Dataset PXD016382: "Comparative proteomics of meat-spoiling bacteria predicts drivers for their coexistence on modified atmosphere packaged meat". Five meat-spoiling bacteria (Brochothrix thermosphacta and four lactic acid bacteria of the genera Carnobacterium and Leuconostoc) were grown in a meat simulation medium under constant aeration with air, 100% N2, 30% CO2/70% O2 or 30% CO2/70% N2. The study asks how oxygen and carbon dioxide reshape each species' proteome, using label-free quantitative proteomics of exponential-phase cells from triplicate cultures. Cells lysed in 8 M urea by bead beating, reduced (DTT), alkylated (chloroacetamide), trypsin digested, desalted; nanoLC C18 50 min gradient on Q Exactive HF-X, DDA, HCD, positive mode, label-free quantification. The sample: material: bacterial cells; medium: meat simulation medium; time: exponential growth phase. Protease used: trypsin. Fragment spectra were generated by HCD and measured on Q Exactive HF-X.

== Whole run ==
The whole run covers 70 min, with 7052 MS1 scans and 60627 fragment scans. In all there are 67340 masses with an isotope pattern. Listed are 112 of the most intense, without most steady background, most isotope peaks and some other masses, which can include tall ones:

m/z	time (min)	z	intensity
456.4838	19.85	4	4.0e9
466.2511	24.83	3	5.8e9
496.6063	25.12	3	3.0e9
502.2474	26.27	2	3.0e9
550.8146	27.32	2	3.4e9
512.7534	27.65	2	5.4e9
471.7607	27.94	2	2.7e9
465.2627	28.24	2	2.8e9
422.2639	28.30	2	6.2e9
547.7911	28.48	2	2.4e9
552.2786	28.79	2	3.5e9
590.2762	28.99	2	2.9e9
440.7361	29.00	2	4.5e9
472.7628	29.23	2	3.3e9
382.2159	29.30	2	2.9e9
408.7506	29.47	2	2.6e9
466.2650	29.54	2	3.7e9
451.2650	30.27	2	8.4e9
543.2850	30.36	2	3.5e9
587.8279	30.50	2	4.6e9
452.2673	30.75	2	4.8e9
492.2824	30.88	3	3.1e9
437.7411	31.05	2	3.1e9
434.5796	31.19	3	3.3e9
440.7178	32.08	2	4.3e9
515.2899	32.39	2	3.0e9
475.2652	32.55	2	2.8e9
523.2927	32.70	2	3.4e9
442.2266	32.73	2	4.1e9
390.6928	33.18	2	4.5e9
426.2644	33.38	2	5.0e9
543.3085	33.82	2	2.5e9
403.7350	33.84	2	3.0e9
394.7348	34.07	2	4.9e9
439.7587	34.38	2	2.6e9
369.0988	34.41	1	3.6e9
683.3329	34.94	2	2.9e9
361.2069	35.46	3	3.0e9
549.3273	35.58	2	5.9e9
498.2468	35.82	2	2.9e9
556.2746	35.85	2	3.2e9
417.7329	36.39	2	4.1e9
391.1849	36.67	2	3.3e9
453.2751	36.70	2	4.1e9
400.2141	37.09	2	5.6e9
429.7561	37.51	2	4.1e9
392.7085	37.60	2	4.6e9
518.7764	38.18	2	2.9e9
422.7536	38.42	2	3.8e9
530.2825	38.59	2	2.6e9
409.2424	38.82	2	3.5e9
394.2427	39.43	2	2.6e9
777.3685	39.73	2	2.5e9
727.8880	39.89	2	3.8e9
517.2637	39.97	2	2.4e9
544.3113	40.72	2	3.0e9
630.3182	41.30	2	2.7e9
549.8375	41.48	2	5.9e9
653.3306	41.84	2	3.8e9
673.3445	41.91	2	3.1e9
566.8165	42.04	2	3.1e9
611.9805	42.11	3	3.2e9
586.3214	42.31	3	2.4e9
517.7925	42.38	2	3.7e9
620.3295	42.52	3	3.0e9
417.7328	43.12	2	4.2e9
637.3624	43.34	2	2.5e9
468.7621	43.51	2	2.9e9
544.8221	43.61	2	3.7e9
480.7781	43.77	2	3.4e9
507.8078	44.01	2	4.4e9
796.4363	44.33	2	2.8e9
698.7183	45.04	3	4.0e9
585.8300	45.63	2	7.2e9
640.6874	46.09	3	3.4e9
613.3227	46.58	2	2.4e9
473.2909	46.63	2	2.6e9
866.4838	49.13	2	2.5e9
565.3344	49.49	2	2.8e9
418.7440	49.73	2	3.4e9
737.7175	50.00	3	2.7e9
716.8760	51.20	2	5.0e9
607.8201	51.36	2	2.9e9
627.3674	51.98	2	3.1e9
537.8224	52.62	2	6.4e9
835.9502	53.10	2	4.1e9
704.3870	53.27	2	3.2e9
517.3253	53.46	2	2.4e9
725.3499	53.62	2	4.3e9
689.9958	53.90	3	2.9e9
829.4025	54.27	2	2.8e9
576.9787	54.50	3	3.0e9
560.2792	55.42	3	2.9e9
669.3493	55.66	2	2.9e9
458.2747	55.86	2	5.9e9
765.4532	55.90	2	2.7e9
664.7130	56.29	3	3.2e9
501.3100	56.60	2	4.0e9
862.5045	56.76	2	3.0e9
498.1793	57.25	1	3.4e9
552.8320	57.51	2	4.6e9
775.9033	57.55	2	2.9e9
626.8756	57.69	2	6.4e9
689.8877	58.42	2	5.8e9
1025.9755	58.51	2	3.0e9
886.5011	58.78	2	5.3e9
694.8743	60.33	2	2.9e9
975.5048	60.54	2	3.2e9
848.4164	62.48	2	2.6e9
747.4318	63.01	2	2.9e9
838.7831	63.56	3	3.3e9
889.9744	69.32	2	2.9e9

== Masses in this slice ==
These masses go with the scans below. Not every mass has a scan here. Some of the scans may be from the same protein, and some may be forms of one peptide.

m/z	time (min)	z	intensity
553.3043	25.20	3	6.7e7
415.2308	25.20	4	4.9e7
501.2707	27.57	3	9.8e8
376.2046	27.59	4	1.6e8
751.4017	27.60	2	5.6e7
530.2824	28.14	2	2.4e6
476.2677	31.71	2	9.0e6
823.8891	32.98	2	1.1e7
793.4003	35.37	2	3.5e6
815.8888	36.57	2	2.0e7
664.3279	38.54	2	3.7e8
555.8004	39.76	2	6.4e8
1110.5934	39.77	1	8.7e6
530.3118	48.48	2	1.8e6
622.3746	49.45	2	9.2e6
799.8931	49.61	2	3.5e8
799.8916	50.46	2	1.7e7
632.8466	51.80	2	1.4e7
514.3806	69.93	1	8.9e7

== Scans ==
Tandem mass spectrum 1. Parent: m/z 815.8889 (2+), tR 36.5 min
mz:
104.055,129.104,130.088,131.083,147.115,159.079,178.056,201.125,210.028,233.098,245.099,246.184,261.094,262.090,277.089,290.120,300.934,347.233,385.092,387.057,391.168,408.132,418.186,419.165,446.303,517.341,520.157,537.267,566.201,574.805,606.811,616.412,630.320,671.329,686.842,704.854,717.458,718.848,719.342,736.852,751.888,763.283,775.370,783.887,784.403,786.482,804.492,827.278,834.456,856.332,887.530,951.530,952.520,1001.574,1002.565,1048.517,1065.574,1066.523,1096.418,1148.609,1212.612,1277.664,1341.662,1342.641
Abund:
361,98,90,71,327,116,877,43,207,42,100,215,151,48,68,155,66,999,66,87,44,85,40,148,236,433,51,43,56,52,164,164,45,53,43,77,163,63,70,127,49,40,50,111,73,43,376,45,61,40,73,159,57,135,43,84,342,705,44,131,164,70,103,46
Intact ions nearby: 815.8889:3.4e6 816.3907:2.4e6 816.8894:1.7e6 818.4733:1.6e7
Identified fragments:
y(3) 347.233
y(5) 517.341
y(8) 804.492
M immonium 104.055
y(10) 1065.574
y(1) 147.115
y(4) 446.303
y(2) 246.184
y(6) 616.412
y(11) 1212.612
y(11)^2+ 606.811
y(7) 717.458
y(9) 951.530
b(3) 290.120
internal ME 261.094
b(4) 419.165
y(10)-CH4SO 1001.574
y(11)-CH4SO 1148.609
y(13)^2+ 736.852
b(2) 159.079
prec-CH4SO^2+ 783.887
y(12) 1341.662
y(1)-H2O 129.104
y(1)-NH3 130.088
internal MEM[Oxidation] 408.132
y(13)-CH4SO^2+ 704.854
y(9)-CH4SO 887.530
a(2) 131.083
y(12)-CH4SO 1277.664
internal EM[Oxidation] 277.089
b(5) 566.201
y(12)^2+ 671.329
internal M[Oxidation]N 262.090
b(7) 827.278
b(10)-H2O 1096.418
a(4) 391.168
internal TV 201.125
y(8)-H2O 786.482
internal ME-CO 233.098
b(7)-CH4SO 763.283
Candidates:
#1 SAMEM[Oxidation]NM[Oxidation]STVAVTVK, probability 99%
From: Small ribosomal subunit protein uS11 (rpsK, A0AB35G0P9)

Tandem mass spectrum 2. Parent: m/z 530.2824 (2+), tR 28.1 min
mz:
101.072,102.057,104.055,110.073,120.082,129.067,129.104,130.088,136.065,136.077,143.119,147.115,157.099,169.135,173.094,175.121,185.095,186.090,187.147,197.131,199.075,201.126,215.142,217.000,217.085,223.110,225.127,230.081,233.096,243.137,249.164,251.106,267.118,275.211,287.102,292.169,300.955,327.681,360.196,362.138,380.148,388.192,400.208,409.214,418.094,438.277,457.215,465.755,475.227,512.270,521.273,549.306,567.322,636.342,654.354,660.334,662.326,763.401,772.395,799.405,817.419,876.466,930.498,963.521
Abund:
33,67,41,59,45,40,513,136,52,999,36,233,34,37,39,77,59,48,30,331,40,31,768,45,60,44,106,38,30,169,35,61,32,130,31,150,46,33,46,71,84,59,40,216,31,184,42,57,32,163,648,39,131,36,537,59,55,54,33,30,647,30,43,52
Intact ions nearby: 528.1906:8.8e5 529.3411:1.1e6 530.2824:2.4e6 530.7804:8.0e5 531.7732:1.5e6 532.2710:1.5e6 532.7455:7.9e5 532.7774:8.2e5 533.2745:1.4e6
Identified fragments:
Y immonium 136.077
a(2) 215.142
prec-H2O^2+ 521.273
y(6) 817.419
y(5) 654.354
y(1)-H2O 129.104
y(1) 147.115
y(6)^2+ 409.214
y(3) 438.277
b(2) 243.137
internal YK 292.169
y(1)-NH3 130.088
y(4) 567.322
y(2) 275.211
b(2)-H2O 225.127
internal YSE 380.148
internal YSE-H2O 362.138
a(1) 102.057
internal YS 251.106
internal SE 217.085
b(3)-H2O 388.192
y(7)^2+ 465.755
internal YS-CO 223.110
y(7) 930.498
y(6)-H2O^2+ 400.208
internal SE-H2O 199.075
y(4)-H2O 549.306
y(5)-H2O 636.342
y(5)^2+ 327.681
b(4)-H2O 475.227
internal YS-H2O 233.096
y(6)-H2O 799.405
Candidates:
#1 ELYSEYKK, probability 90%
From: Transcriptional regulator (KIJ07_04630, A0ABS7V431)

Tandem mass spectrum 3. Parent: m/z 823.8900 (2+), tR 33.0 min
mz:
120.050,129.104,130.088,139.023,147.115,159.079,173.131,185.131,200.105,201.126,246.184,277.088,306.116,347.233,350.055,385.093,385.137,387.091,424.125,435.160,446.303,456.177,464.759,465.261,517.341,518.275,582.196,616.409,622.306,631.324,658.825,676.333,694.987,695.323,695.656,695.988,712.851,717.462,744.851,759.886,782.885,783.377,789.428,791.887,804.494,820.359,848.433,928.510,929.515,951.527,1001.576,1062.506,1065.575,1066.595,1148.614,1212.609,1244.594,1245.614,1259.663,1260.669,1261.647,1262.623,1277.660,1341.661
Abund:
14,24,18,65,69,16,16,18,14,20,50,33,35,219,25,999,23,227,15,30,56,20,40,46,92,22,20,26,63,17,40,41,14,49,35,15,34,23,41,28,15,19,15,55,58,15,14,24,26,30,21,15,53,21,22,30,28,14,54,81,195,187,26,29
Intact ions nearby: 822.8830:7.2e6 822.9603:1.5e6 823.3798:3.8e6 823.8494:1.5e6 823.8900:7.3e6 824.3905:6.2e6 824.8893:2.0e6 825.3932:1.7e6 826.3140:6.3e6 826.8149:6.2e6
Identified fragments:
y(3) 347.233
y(5) 517.341
y(1) 147.115
y(8) 804.494
y(4) 446.303
prec-CH4SO^2+ 791.887
y(2) 246.184
y(13)^2+ 744.851
b(3) 306.116
y(13)-CH4SO^2+ 712.851
y(11) 1212.609
b(4) 435.160
y(12) 1341.661
y(6) 616.409
y(1)-H2O 129.104
y(7) 717.462
y(1)-NH3 130.088
b(2) 159.079
Candidates:
#1 SAM[Oxidation]EMNM[Dioxidation]STVAVTVK, probability 45%
#2 SAM[Oxidation]EM[Dioxidation]NMSTVAVTVK, probability 35%
#3 SAMEM[Dioxidation]NM[Oxidation]STVAVTVK, probability 10%
The site of the modification is ambiguous.
From: Small ribosomal subunit protein uS11 (rpsK, A0AB35G0P9)

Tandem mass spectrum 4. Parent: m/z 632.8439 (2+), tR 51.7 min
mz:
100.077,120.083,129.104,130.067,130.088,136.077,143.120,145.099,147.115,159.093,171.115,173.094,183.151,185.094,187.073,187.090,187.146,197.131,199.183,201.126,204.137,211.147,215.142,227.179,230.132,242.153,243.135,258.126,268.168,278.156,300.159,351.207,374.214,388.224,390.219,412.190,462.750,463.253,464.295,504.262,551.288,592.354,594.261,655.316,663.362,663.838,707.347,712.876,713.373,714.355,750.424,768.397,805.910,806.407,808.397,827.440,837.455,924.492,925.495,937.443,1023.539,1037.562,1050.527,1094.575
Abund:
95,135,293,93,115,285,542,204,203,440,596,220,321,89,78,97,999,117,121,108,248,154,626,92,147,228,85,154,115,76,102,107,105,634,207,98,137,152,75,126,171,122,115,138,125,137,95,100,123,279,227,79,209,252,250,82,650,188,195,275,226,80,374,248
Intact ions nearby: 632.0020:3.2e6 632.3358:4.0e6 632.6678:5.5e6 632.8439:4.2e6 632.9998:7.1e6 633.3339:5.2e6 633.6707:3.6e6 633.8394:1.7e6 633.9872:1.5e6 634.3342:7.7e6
Identified fragments:
y(9) 837.455
b(2) 171.115
a(2) 143.120
W immonium 159.093
y(1)-H2O 129.104
y(11) 1094.575
b(3) 242.153
y(8) 750.424
y(10) 1023.539
y(1) 147.115
F immonium 120.083
y(6) 592.354
y(1)-NH3 130.088
y(3) 351.207
y(4) 464.295
Candidates:
#1 AVAWSSAGALGFK, probability 99%
From: Small ribosomal subunit protein uS11 (rpsK, A0AB35G0P9)

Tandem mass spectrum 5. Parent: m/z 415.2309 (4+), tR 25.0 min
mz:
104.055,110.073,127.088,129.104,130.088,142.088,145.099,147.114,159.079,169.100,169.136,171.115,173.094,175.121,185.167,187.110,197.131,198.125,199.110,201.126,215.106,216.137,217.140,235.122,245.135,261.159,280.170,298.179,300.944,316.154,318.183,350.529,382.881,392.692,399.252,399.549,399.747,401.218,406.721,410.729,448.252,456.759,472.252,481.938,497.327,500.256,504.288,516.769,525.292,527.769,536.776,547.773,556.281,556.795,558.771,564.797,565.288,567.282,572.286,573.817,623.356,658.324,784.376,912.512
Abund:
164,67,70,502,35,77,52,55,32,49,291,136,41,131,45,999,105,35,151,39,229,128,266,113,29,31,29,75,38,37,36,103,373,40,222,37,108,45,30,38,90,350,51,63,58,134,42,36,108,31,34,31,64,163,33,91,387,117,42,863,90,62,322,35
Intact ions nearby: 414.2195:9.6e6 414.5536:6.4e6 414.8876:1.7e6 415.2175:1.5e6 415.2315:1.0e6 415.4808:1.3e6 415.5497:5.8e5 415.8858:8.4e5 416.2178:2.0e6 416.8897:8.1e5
Identified fragments:
a(2) 187.110
y(10)^2+ 573.817
y(10)^3+ 382.881
y(8)^2+ 456.759
internal PV-CO 169.136
b(2) 215.106
internal TP 199.110
internal TP-CO 171.115
y(1) 175.121
internal PH 235.122
y(9)^2+ 525.292
internal PV 197.131
y(9)^3+ 350.529
y(12)^3+ 448.252
y(11)^2+ 623.356
internal VTP 298.179
H immonium 110.073
y(13)^3+ 481.938
y(4) 497.327
b(11)-H2O^2+ 572.286
internal VT 201.126
prec-H2O^4+ 410.729
b(3) 316.154
y(8) 912.512
internal VTP-H2O 280.170
Candidates:
#1 DVTPVPHN[Deamidated]GSRPPKR, probability 98%
From: Small ribosomal subunit protein uS11 (rpsK, A0AB35G0P9)

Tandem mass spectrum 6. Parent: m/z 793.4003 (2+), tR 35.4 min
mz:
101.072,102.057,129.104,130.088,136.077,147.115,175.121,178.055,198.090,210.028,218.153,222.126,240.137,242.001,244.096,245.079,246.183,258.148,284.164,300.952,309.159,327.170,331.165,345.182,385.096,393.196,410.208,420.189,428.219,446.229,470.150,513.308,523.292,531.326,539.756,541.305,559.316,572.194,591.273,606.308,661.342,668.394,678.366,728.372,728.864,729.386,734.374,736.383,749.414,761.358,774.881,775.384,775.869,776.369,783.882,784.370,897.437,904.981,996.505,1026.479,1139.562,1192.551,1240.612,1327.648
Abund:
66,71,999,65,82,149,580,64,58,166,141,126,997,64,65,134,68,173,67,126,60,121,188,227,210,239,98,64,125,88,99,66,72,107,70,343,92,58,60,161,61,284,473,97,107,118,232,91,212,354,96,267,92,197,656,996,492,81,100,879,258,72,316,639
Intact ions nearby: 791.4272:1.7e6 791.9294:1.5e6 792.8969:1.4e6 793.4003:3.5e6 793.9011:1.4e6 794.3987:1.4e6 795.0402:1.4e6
Identified fragments:
b(2)-H2O 240.137
y(8) 1026.479
prec-H2O^2+ 783.882
y(11) 1327.648
y(1) 175.121
y(7) 897.437
b(5)-H2O 541.305
y(10) 1240.612
y(9) 1139.562
y(3) 393.196
y(6) 734.374
b(3) 345.182
b(2) 258.148
y(5) 606.308
b(4)-H2O 428.219
b(3)-H2O 327.170
y(12)^2+ 728.372
b(5) 559.316
b(4) 446.229
Y immonium 136.077
a(1) 102.057
Q immonium 101.072
Candidates:
#1 EKSTIEYQNVSMR isolated at M+1, probability 99%
From: Transcriptional regulator (KIJ07_04630, A0ABS7V431)

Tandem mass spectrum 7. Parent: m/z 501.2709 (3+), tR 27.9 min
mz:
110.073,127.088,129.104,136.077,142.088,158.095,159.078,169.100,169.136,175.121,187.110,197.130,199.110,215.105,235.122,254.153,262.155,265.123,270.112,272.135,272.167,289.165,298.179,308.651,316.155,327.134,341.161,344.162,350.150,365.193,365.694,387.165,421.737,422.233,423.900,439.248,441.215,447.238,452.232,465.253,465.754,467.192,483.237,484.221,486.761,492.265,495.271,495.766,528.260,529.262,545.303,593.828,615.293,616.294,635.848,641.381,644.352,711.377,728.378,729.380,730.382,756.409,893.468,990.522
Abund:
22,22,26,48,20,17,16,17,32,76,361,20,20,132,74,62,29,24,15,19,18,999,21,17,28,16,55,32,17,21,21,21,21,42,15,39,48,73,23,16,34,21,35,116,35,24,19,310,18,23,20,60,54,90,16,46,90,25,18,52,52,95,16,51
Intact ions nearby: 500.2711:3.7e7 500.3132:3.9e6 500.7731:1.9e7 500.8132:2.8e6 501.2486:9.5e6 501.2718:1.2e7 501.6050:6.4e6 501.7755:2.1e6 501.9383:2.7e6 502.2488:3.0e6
Relative to scan 5, this peptide measures about 156.10 Da lighter. Shared peaks include scan 5's b(2) and b(3). Shifted by that mass, divided by the ion's charge: scan 5's y(8) to 756.409 (y(7) here), y(9)^2+ to 447.238 (y(8)^2+ here), y(10)^2+ to 495.766 (y(9)^2+ here), y(11)^2+ to 545.303 (y(10)^2+ here).
Identified fragments:
a(2) 187.110
y(9)^2+ 495.766
b(2) 215.105
y(7) 756.409
y(12)^2+ 644.352
y(8)^2+ 447.238
y(11)^2+ 593.828
y(9) 990.522
y(6) 641.381
y(9)-H2O^2+ 486.761
b(3) 316.155
y(1)-H2O 129.104
H immonium 110.073
internal VTP 298.179
y(10)^2+ 545.303
prec-H2O^3+ 495.271
b(7)-H2O 728.378
internal PHN[Deamidated] 350.150
y(8) 893.468
Candidates:
#1 DVTPVPHN[Deamidated]GSRPPK, probability 98%
From: Small ribosomal subunit protein uS11 (rpsK, A0AB35G0P9)

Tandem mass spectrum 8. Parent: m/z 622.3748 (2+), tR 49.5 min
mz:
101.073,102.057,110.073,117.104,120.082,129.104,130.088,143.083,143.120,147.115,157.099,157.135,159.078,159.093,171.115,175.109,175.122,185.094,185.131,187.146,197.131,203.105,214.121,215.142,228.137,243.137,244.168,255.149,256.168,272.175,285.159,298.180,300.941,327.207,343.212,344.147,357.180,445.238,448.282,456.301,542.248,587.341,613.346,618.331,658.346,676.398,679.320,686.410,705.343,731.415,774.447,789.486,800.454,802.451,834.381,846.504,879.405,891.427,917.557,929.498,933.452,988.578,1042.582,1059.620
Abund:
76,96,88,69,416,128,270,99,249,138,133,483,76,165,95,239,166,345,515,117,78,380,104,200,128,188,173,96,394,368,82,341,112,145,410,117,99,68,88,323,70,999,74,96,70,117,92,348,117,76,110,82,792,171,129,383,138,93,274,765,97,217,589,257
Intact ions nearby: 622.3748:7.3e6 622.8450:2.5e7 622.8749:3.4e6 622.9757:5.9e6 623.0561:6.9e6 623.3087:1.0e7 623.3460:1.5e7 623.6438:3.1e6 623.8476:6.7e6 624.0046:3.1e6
Identified fragments:
y(11)-NH3 1042.582
b(2) 185.131
a(2) 157.135
b(3) 256.168
y(8) 846.504
y(1)-NH3 130.088
y(11) 1059.620
y(10) 988.578
b(4) 327.207
y(1) 147.115
y(1)-H2O 129.104
y(6) 676.398
internal AAA 214.121
E immonium 102.057
y(4) 448.282
y(7) 789.486
Candidates:
#1 ALAAAGLEVTSIK, probability 99%
From: Small ribosomal subunit protein uS11 (rpsK, A0AB35G0P9)
Apparently also in the isolation window: TTLENVMLAPR, charge 2, m/z 622.85; its peaks: y(1) 175.122, b(2) 203.105, y(2) 272.175, y(3) 343.212, b(4) 445.238, y(4) 456.301, y(5) 587.341, b(6) 658.346, y(6) 686.410, y(7) 800.454, y(8) 929.498

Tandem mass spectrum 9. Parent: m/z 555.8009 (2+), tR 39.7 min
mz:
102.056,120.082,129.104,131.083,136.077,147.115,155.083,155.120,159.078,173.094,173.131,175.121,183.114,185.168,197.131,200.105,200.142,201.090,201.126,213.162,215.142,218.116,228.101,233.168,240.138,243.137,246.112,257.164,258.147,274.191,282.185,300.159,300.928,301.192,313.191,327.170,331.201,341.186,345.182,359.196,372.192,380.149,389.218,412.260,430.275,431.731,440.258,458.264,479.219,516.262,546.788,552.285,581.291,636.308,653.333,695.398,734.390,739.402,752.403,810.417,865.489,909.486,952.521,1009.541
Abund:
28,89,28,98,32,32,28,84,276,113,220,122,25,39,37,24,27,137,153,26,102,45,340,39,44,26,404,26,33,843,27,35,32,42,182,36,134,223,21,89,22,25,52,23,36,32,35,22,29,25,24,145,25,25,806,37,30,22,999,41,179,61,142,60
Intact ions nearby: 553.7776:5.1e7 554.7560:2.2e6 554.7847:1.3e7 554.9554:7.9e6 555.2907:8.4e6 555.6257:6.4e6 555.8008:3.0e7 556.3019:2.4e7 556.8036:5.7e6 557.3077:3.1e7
Identified fragments:
y(6) 752.403
y(2) 274.191
y(5) 653.333
b(3) 246.112
b(3)-H2O 228.101
b(2) 159.078
b(4)-H2O 341.186
internal SI-CO 173.131
y(7) 865.489
internal SI 201.126
y(4) 552.285
y(8) 952.521
a(4) 331.201
y(1) 175.121
a(2) 131.083
b(4) 359.196
y(9) 1009.541
y(3) 389.218
a(3) 218.116
internal GSI-H2O 240.138
internal IV-CO 185.168
y(5)^2+ 327.170
b(5)-H2O 440.258
internal GSI 258.147
Y immonium 136.077
y(6)-H2O 734.390
internal VTYD 479.219
internal IV 213.162
y(2)-NH3 257.164
y(5)-NH3 636.308
internal SI-H2O 183.114
internal TYD 380.149
b(5) 458.264
y(3)-NH3 372.192
Candidates:
#1 TGSIVTYDVR, probability 99%
From: Transcriptional regulator (KIJ07_04630, A0ABS7V431)

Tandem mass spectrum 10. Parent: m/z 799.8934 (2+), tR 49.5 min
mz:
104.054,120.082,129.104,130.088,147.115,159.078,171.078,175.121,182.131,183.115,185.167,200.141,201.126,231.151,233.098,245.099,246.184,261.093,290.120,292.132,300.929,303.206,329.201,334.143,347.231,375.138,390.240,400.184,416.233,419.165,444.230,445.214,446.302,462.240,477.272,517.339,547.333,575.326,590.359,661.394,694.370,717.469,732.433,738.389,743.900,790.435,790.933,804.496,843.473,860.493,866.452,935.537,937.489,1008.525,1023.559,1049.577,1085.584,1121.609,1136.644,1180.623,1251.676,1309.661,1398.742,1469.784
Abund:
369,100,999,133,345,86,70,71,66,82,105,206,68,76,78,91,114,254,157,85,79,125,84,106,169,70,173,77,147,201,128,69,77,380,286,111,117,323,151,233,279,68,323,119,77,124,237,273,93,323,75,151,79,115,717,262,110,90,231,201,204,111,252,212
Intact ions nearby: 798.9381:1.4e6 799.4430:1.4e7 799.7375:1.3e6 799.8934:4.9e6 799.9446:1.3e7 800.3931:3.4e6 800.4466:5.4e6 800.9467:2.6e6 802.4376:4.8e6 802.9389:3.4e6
Against scan 1, this peptide measures about 31.99 Da lighter. Shared peaks include scan 1's b(3), b(4), y(1), y(2), y(3), y(4), y(5) and y(8). Moved by the same mass: that scan's y(11) to 1180.623, y(12) to 1309.661.
Identified fragments:
y(1)-H2O 129.104
M immonium 104.054
y(1) 147.115
y(8) 804.496
y(10) 1049.577
y(11) 1180.623
b(4) 419.165
y(3) 347.231
b(3) 290.120
y(9) 935.537
y(1)-NH3 130.088
y(2) 246.184
y(5) 517.339
y(12) 1309.661
b(2) 159.078
y(4) 446.302
internal EMN 375.138
Candidates:
#1 SAMEMNMSTVAVTVK, probability 99%
From: Small ribosomal subunit protein uS11 (rpsK, A0AB35G0P9)

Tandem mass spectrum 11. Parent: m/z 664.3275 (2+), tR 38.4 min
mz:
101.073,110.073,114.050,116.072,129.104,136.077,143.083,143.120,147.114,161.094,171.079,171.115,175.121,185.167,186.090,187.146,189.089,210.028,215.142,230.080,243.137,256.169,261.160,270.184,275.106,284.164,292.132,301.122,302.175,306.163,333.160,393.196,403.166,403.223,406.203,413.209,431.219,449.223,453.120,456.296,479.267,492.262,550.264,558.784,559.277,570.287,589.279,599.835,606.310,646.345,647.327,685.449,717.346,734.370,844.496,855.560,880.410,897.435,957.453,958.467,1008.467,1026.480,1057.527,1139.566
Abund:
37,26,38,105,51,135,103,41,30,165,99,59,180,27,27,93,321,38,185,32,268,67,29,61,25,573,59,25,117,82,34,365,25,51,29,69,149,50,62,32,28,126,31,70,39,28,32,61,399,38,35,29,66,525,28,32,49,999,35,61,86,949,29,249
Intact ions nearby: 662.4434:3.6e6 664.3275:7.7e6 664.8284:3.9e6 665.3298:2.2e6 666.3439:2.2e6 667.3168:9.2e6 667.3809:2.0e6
Identified fragments:
y(7) 897.435
y(8) 1026.480
b(3)-H2O 284.164
y(6) 734.370
y(5) 606.310
y(3) 393.196
b(2) 189.089
internal IE 243.137
y(9) 1139.566
internal TI 215.142
y(1) 175.121
a(2) 161.094
b(4) 431.219
Y immonium 136.077
y(4) 492.262
b(3) 302.175
b(2)-H2O 171.079
internal TI-CO 187.146
y(8)-H2O 1008.467
y(2) 306.163
b(4)-H2O 413.209
y(6)-NH3 717.346
internal YQ 292.132
a(4) 403.223
y(7)^2+ 449.223
y(7)-NH3 880.410
Q immonium 101.073
y(5)-NH3 589.279
internal IEY 406.203
y(9)^2+ 570.287
Candidates:
#1 STIEYQNVSMR, probability 99%
From: Transcriptional regulator (KIJ07_04630, A0ABS7V431)

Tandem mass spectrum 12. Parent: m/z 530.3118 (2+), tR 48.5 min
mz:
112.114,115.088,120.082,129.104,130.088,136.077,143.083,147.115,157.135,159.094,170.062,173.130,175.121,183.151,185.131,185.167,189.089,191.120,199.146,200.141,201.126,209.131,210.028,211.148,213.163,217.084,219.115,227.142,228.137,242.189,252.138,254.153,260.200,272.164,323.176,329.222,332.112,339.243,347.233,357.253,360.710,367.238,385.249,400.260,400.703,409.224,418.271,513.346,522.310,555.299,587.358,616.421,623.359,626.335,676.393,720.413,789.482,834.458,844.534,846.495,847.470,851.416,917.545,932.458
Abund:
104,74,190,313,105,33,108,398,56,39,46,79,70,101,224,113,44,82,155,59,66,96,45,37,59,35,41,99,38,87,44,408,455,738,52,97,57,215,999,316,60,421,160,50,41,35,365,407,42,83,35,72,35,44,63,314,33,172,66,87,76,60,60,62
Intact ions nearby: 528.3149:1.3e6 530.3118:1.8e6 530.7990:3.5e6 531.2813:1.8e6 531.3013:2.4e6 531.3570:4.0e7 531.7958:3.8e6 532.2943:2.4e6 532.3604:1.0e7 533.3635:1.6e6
Compared with scan 8, the neutral mass is about 184.13 Da lighter. Shared peaks include that scan's y(1), y(6), y(7) and y(8). Moved by the same mass: that scan's b(4) to 143.083 (b(2) here).
Identified fragments:
y(3) 347.233
y(2) 260.200
y(1) 147.115
y(1)-H2O 129.104
b(2) 143.083
y(1)-NH3 130.088
y(3)-H2O 329.222
y(8) 846.495
y(2)-H2O 242.189
a(2) 115.088
y(6) 676.393
y(9) 917.545
y(7) 789.482
Candidates:
#1 AAAGLEVTSIK, probability 99%
From: Small ribosomal subunit protein uS11 (rpsK, A0AB35G0P9)

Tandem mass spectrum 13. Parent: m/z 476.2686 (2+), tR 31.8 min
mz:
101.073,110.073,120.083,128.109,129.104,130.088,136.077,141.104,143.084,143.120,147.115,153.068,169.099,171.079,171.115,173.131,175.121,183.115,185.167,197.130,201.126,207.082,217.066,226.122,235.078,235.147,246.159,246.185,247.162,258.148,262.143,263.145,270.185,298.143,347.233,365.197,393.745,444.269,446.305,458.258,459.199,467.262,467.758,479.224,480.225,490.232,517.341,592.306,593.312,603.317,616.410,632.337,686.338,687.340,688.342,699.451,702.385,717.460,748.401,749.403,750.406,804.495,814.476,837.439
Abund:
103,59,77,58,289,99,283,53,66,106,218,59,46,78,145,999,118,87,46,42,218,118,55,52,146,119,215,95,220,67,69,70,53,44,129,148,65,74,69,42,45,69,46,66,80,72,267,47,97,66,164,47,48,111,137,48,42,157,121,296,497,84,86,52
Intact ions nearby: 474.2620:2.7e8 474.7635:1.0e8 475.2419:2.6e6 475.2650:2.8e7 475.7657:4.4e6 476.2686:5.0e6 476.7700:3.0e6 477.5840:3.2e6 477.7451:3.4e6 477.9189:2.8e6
Compared with scan 1, the neutral mass is about 679.24 Da lighter. Shared peaks include that scan's y(1), y(2), y(3), y(4), y(5), y(6), y(7) and y(8).
Identified fragments:
y(1)-H2O 129.104
y(5) 517.341
y(1) 147.115
y(6) 616.410
y(7) 717.460
b(2) 235.078
b(7)-H2O 688.342
y(3) 347.233
a(2) 207.082
y(1)-NH3 130.088
y(2) 246.185
y(8) 804.495
b(2)-CH4SO 171.079
prec-CH4SO^2+ 444.269
prec-H2O^2+ 467.262
y(4) 446.305
y(8)-H2O^2+ 393.745
b(2)-H2O 217.066
internal VAV 270.185
y(7)-H2O 699.451
prec-NH3^2+ 467.758
Candidates:
#1 M[Oxidation]STVAVTVK, probability 99%
From: Small ribosomal subunit protein uS11 (rpsK, A0AB35G0P9)

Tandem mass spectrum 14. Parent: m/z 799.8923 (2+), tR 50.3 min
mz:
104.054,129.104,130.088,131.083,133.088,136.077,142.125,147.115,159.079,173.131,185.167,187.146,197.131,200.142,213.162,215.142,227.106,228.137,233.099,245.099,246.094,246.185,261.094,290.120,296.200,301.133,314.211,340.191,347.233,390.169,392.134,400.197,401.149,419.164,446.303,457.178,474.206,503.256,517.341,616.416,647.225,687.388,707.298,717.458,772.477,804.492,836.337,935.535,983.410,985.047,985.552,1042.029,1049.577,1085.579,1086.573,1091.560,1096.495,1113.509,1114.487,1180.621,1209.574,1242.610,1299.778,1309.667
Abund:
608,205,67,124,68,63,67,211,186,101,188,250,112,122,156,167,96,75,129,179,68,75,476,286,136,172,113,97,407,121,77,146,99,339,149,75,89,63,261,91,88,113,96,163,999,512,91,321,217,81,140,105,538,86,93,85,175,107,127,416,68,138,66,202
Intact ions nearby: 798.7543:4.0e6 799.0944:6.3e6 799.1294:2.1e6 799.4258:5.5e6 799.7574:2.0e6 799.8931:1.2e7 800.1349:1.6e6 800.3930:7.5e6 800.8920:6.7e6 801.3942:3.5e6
Same precursor as scan 10. Recurring here: scan 10's y(3), y(4), y(5), y(8), y(9), y(10), y(11) and y(12).
Identified fragments:
M immonium 104.054
y(10) 1049.577
y(8) 804.492
internal ME 261.094
y(11) 1180.621
y(3) 347.233
b(4) 419.164
y(9) 935.535
b(3) 290.120
y(5) 517.341
y(1) 147.115
y(1)-H2O 129.104
y(12) 1309.667
b(2) 159.079
y(7) 717.458
y(4) 446.303
internal ME-CO 233.099
a(2) 131.083
b(4)-H2O 401.149
y(6) 616.416
b(6)-NH3 647.225
internal MEM 392.134
y(2) 246.185
internal MN 246.094
y(1)-NH3 130.088
Candidates:
#1 SAMEMNMSTVAVTVK, probability 99%
From: Small ribosomal subunit protein uS11 (rpsK, A0AB35G0P9)

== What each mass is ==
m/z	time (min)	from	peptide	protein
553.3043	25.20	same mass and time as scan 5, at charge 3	DVTPVPHN[Deamidated]GSRPPKR	rpsK
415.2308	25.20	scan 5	DVTPVPHN[Deamidated]GSRPPKR	rpsK
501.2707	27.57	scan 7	DVTPVPHN[Deamidated]GSRPPK	rpsK
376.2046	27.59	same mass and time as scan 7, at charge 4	DVTPVPHN[Deamidated]GSRPPK	rpsK
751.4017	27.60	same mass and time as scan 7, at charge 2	DVTPVPHN[Deamidated]GSRPPK	rpsK
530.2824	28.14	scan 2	ELYSEYKK	Transcriptional regulator (A0ABS7V431)
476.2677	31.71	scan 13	M[Oxidation]STVAVTVK	rpsK
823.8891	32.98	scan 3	SAM[Oxidation]EMNM[Dioxidation]STVAVTVK (site uncertain)	rpsK
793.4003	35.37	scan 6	EKSTIEYQNVSMR isolated at M+1	Transcriptional regulator (A0ABS7V431)
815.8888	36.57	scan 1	SAMEM[Oxidation]NM[Oxidation]STVAVTVK	rpsK
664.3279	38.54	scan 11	STIEYQNVSMR	Transcriptional regulator (A0ABS7V431)
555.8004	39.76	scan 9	TGSIVTYDVR	Transcriptional regulator (A0ABS7V431)
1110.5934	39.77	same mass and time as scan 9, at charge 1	TGSIVTYDVR	Transcriptional regulator (A0ABS7V431)
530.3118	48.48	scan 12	AAAGLEVTSIK	rpsK
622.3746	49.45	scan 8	ALAAAGLEVTSIK	rpsK
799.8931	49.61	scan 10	SAMEMNMSTVAVTVK	rpsK
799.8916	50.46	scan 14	SAMEMNMSTVAVTVK	rpsK
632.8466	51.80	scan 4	AVAWSSAGALGFK	rpsK
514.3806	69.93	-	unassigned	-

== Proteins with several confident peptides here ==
- Scans 1, 3, 4, 5, 7, 8, 10, 12, 13 and 14: 7 peptides of Small ribosomal subunit protein uS11 (rpsK, A0AB35G0P9). These scans cover residues 40-52, 72-86 and 98-125 of its 128 residues.
- Scans 2, 6, 9 and 11: 4 peptides of Transcriptional regulator (KIJ07_04630, A0ABS7V431). These scans cover residues 4-16, 20-27 and 32-41 of its 56 residues.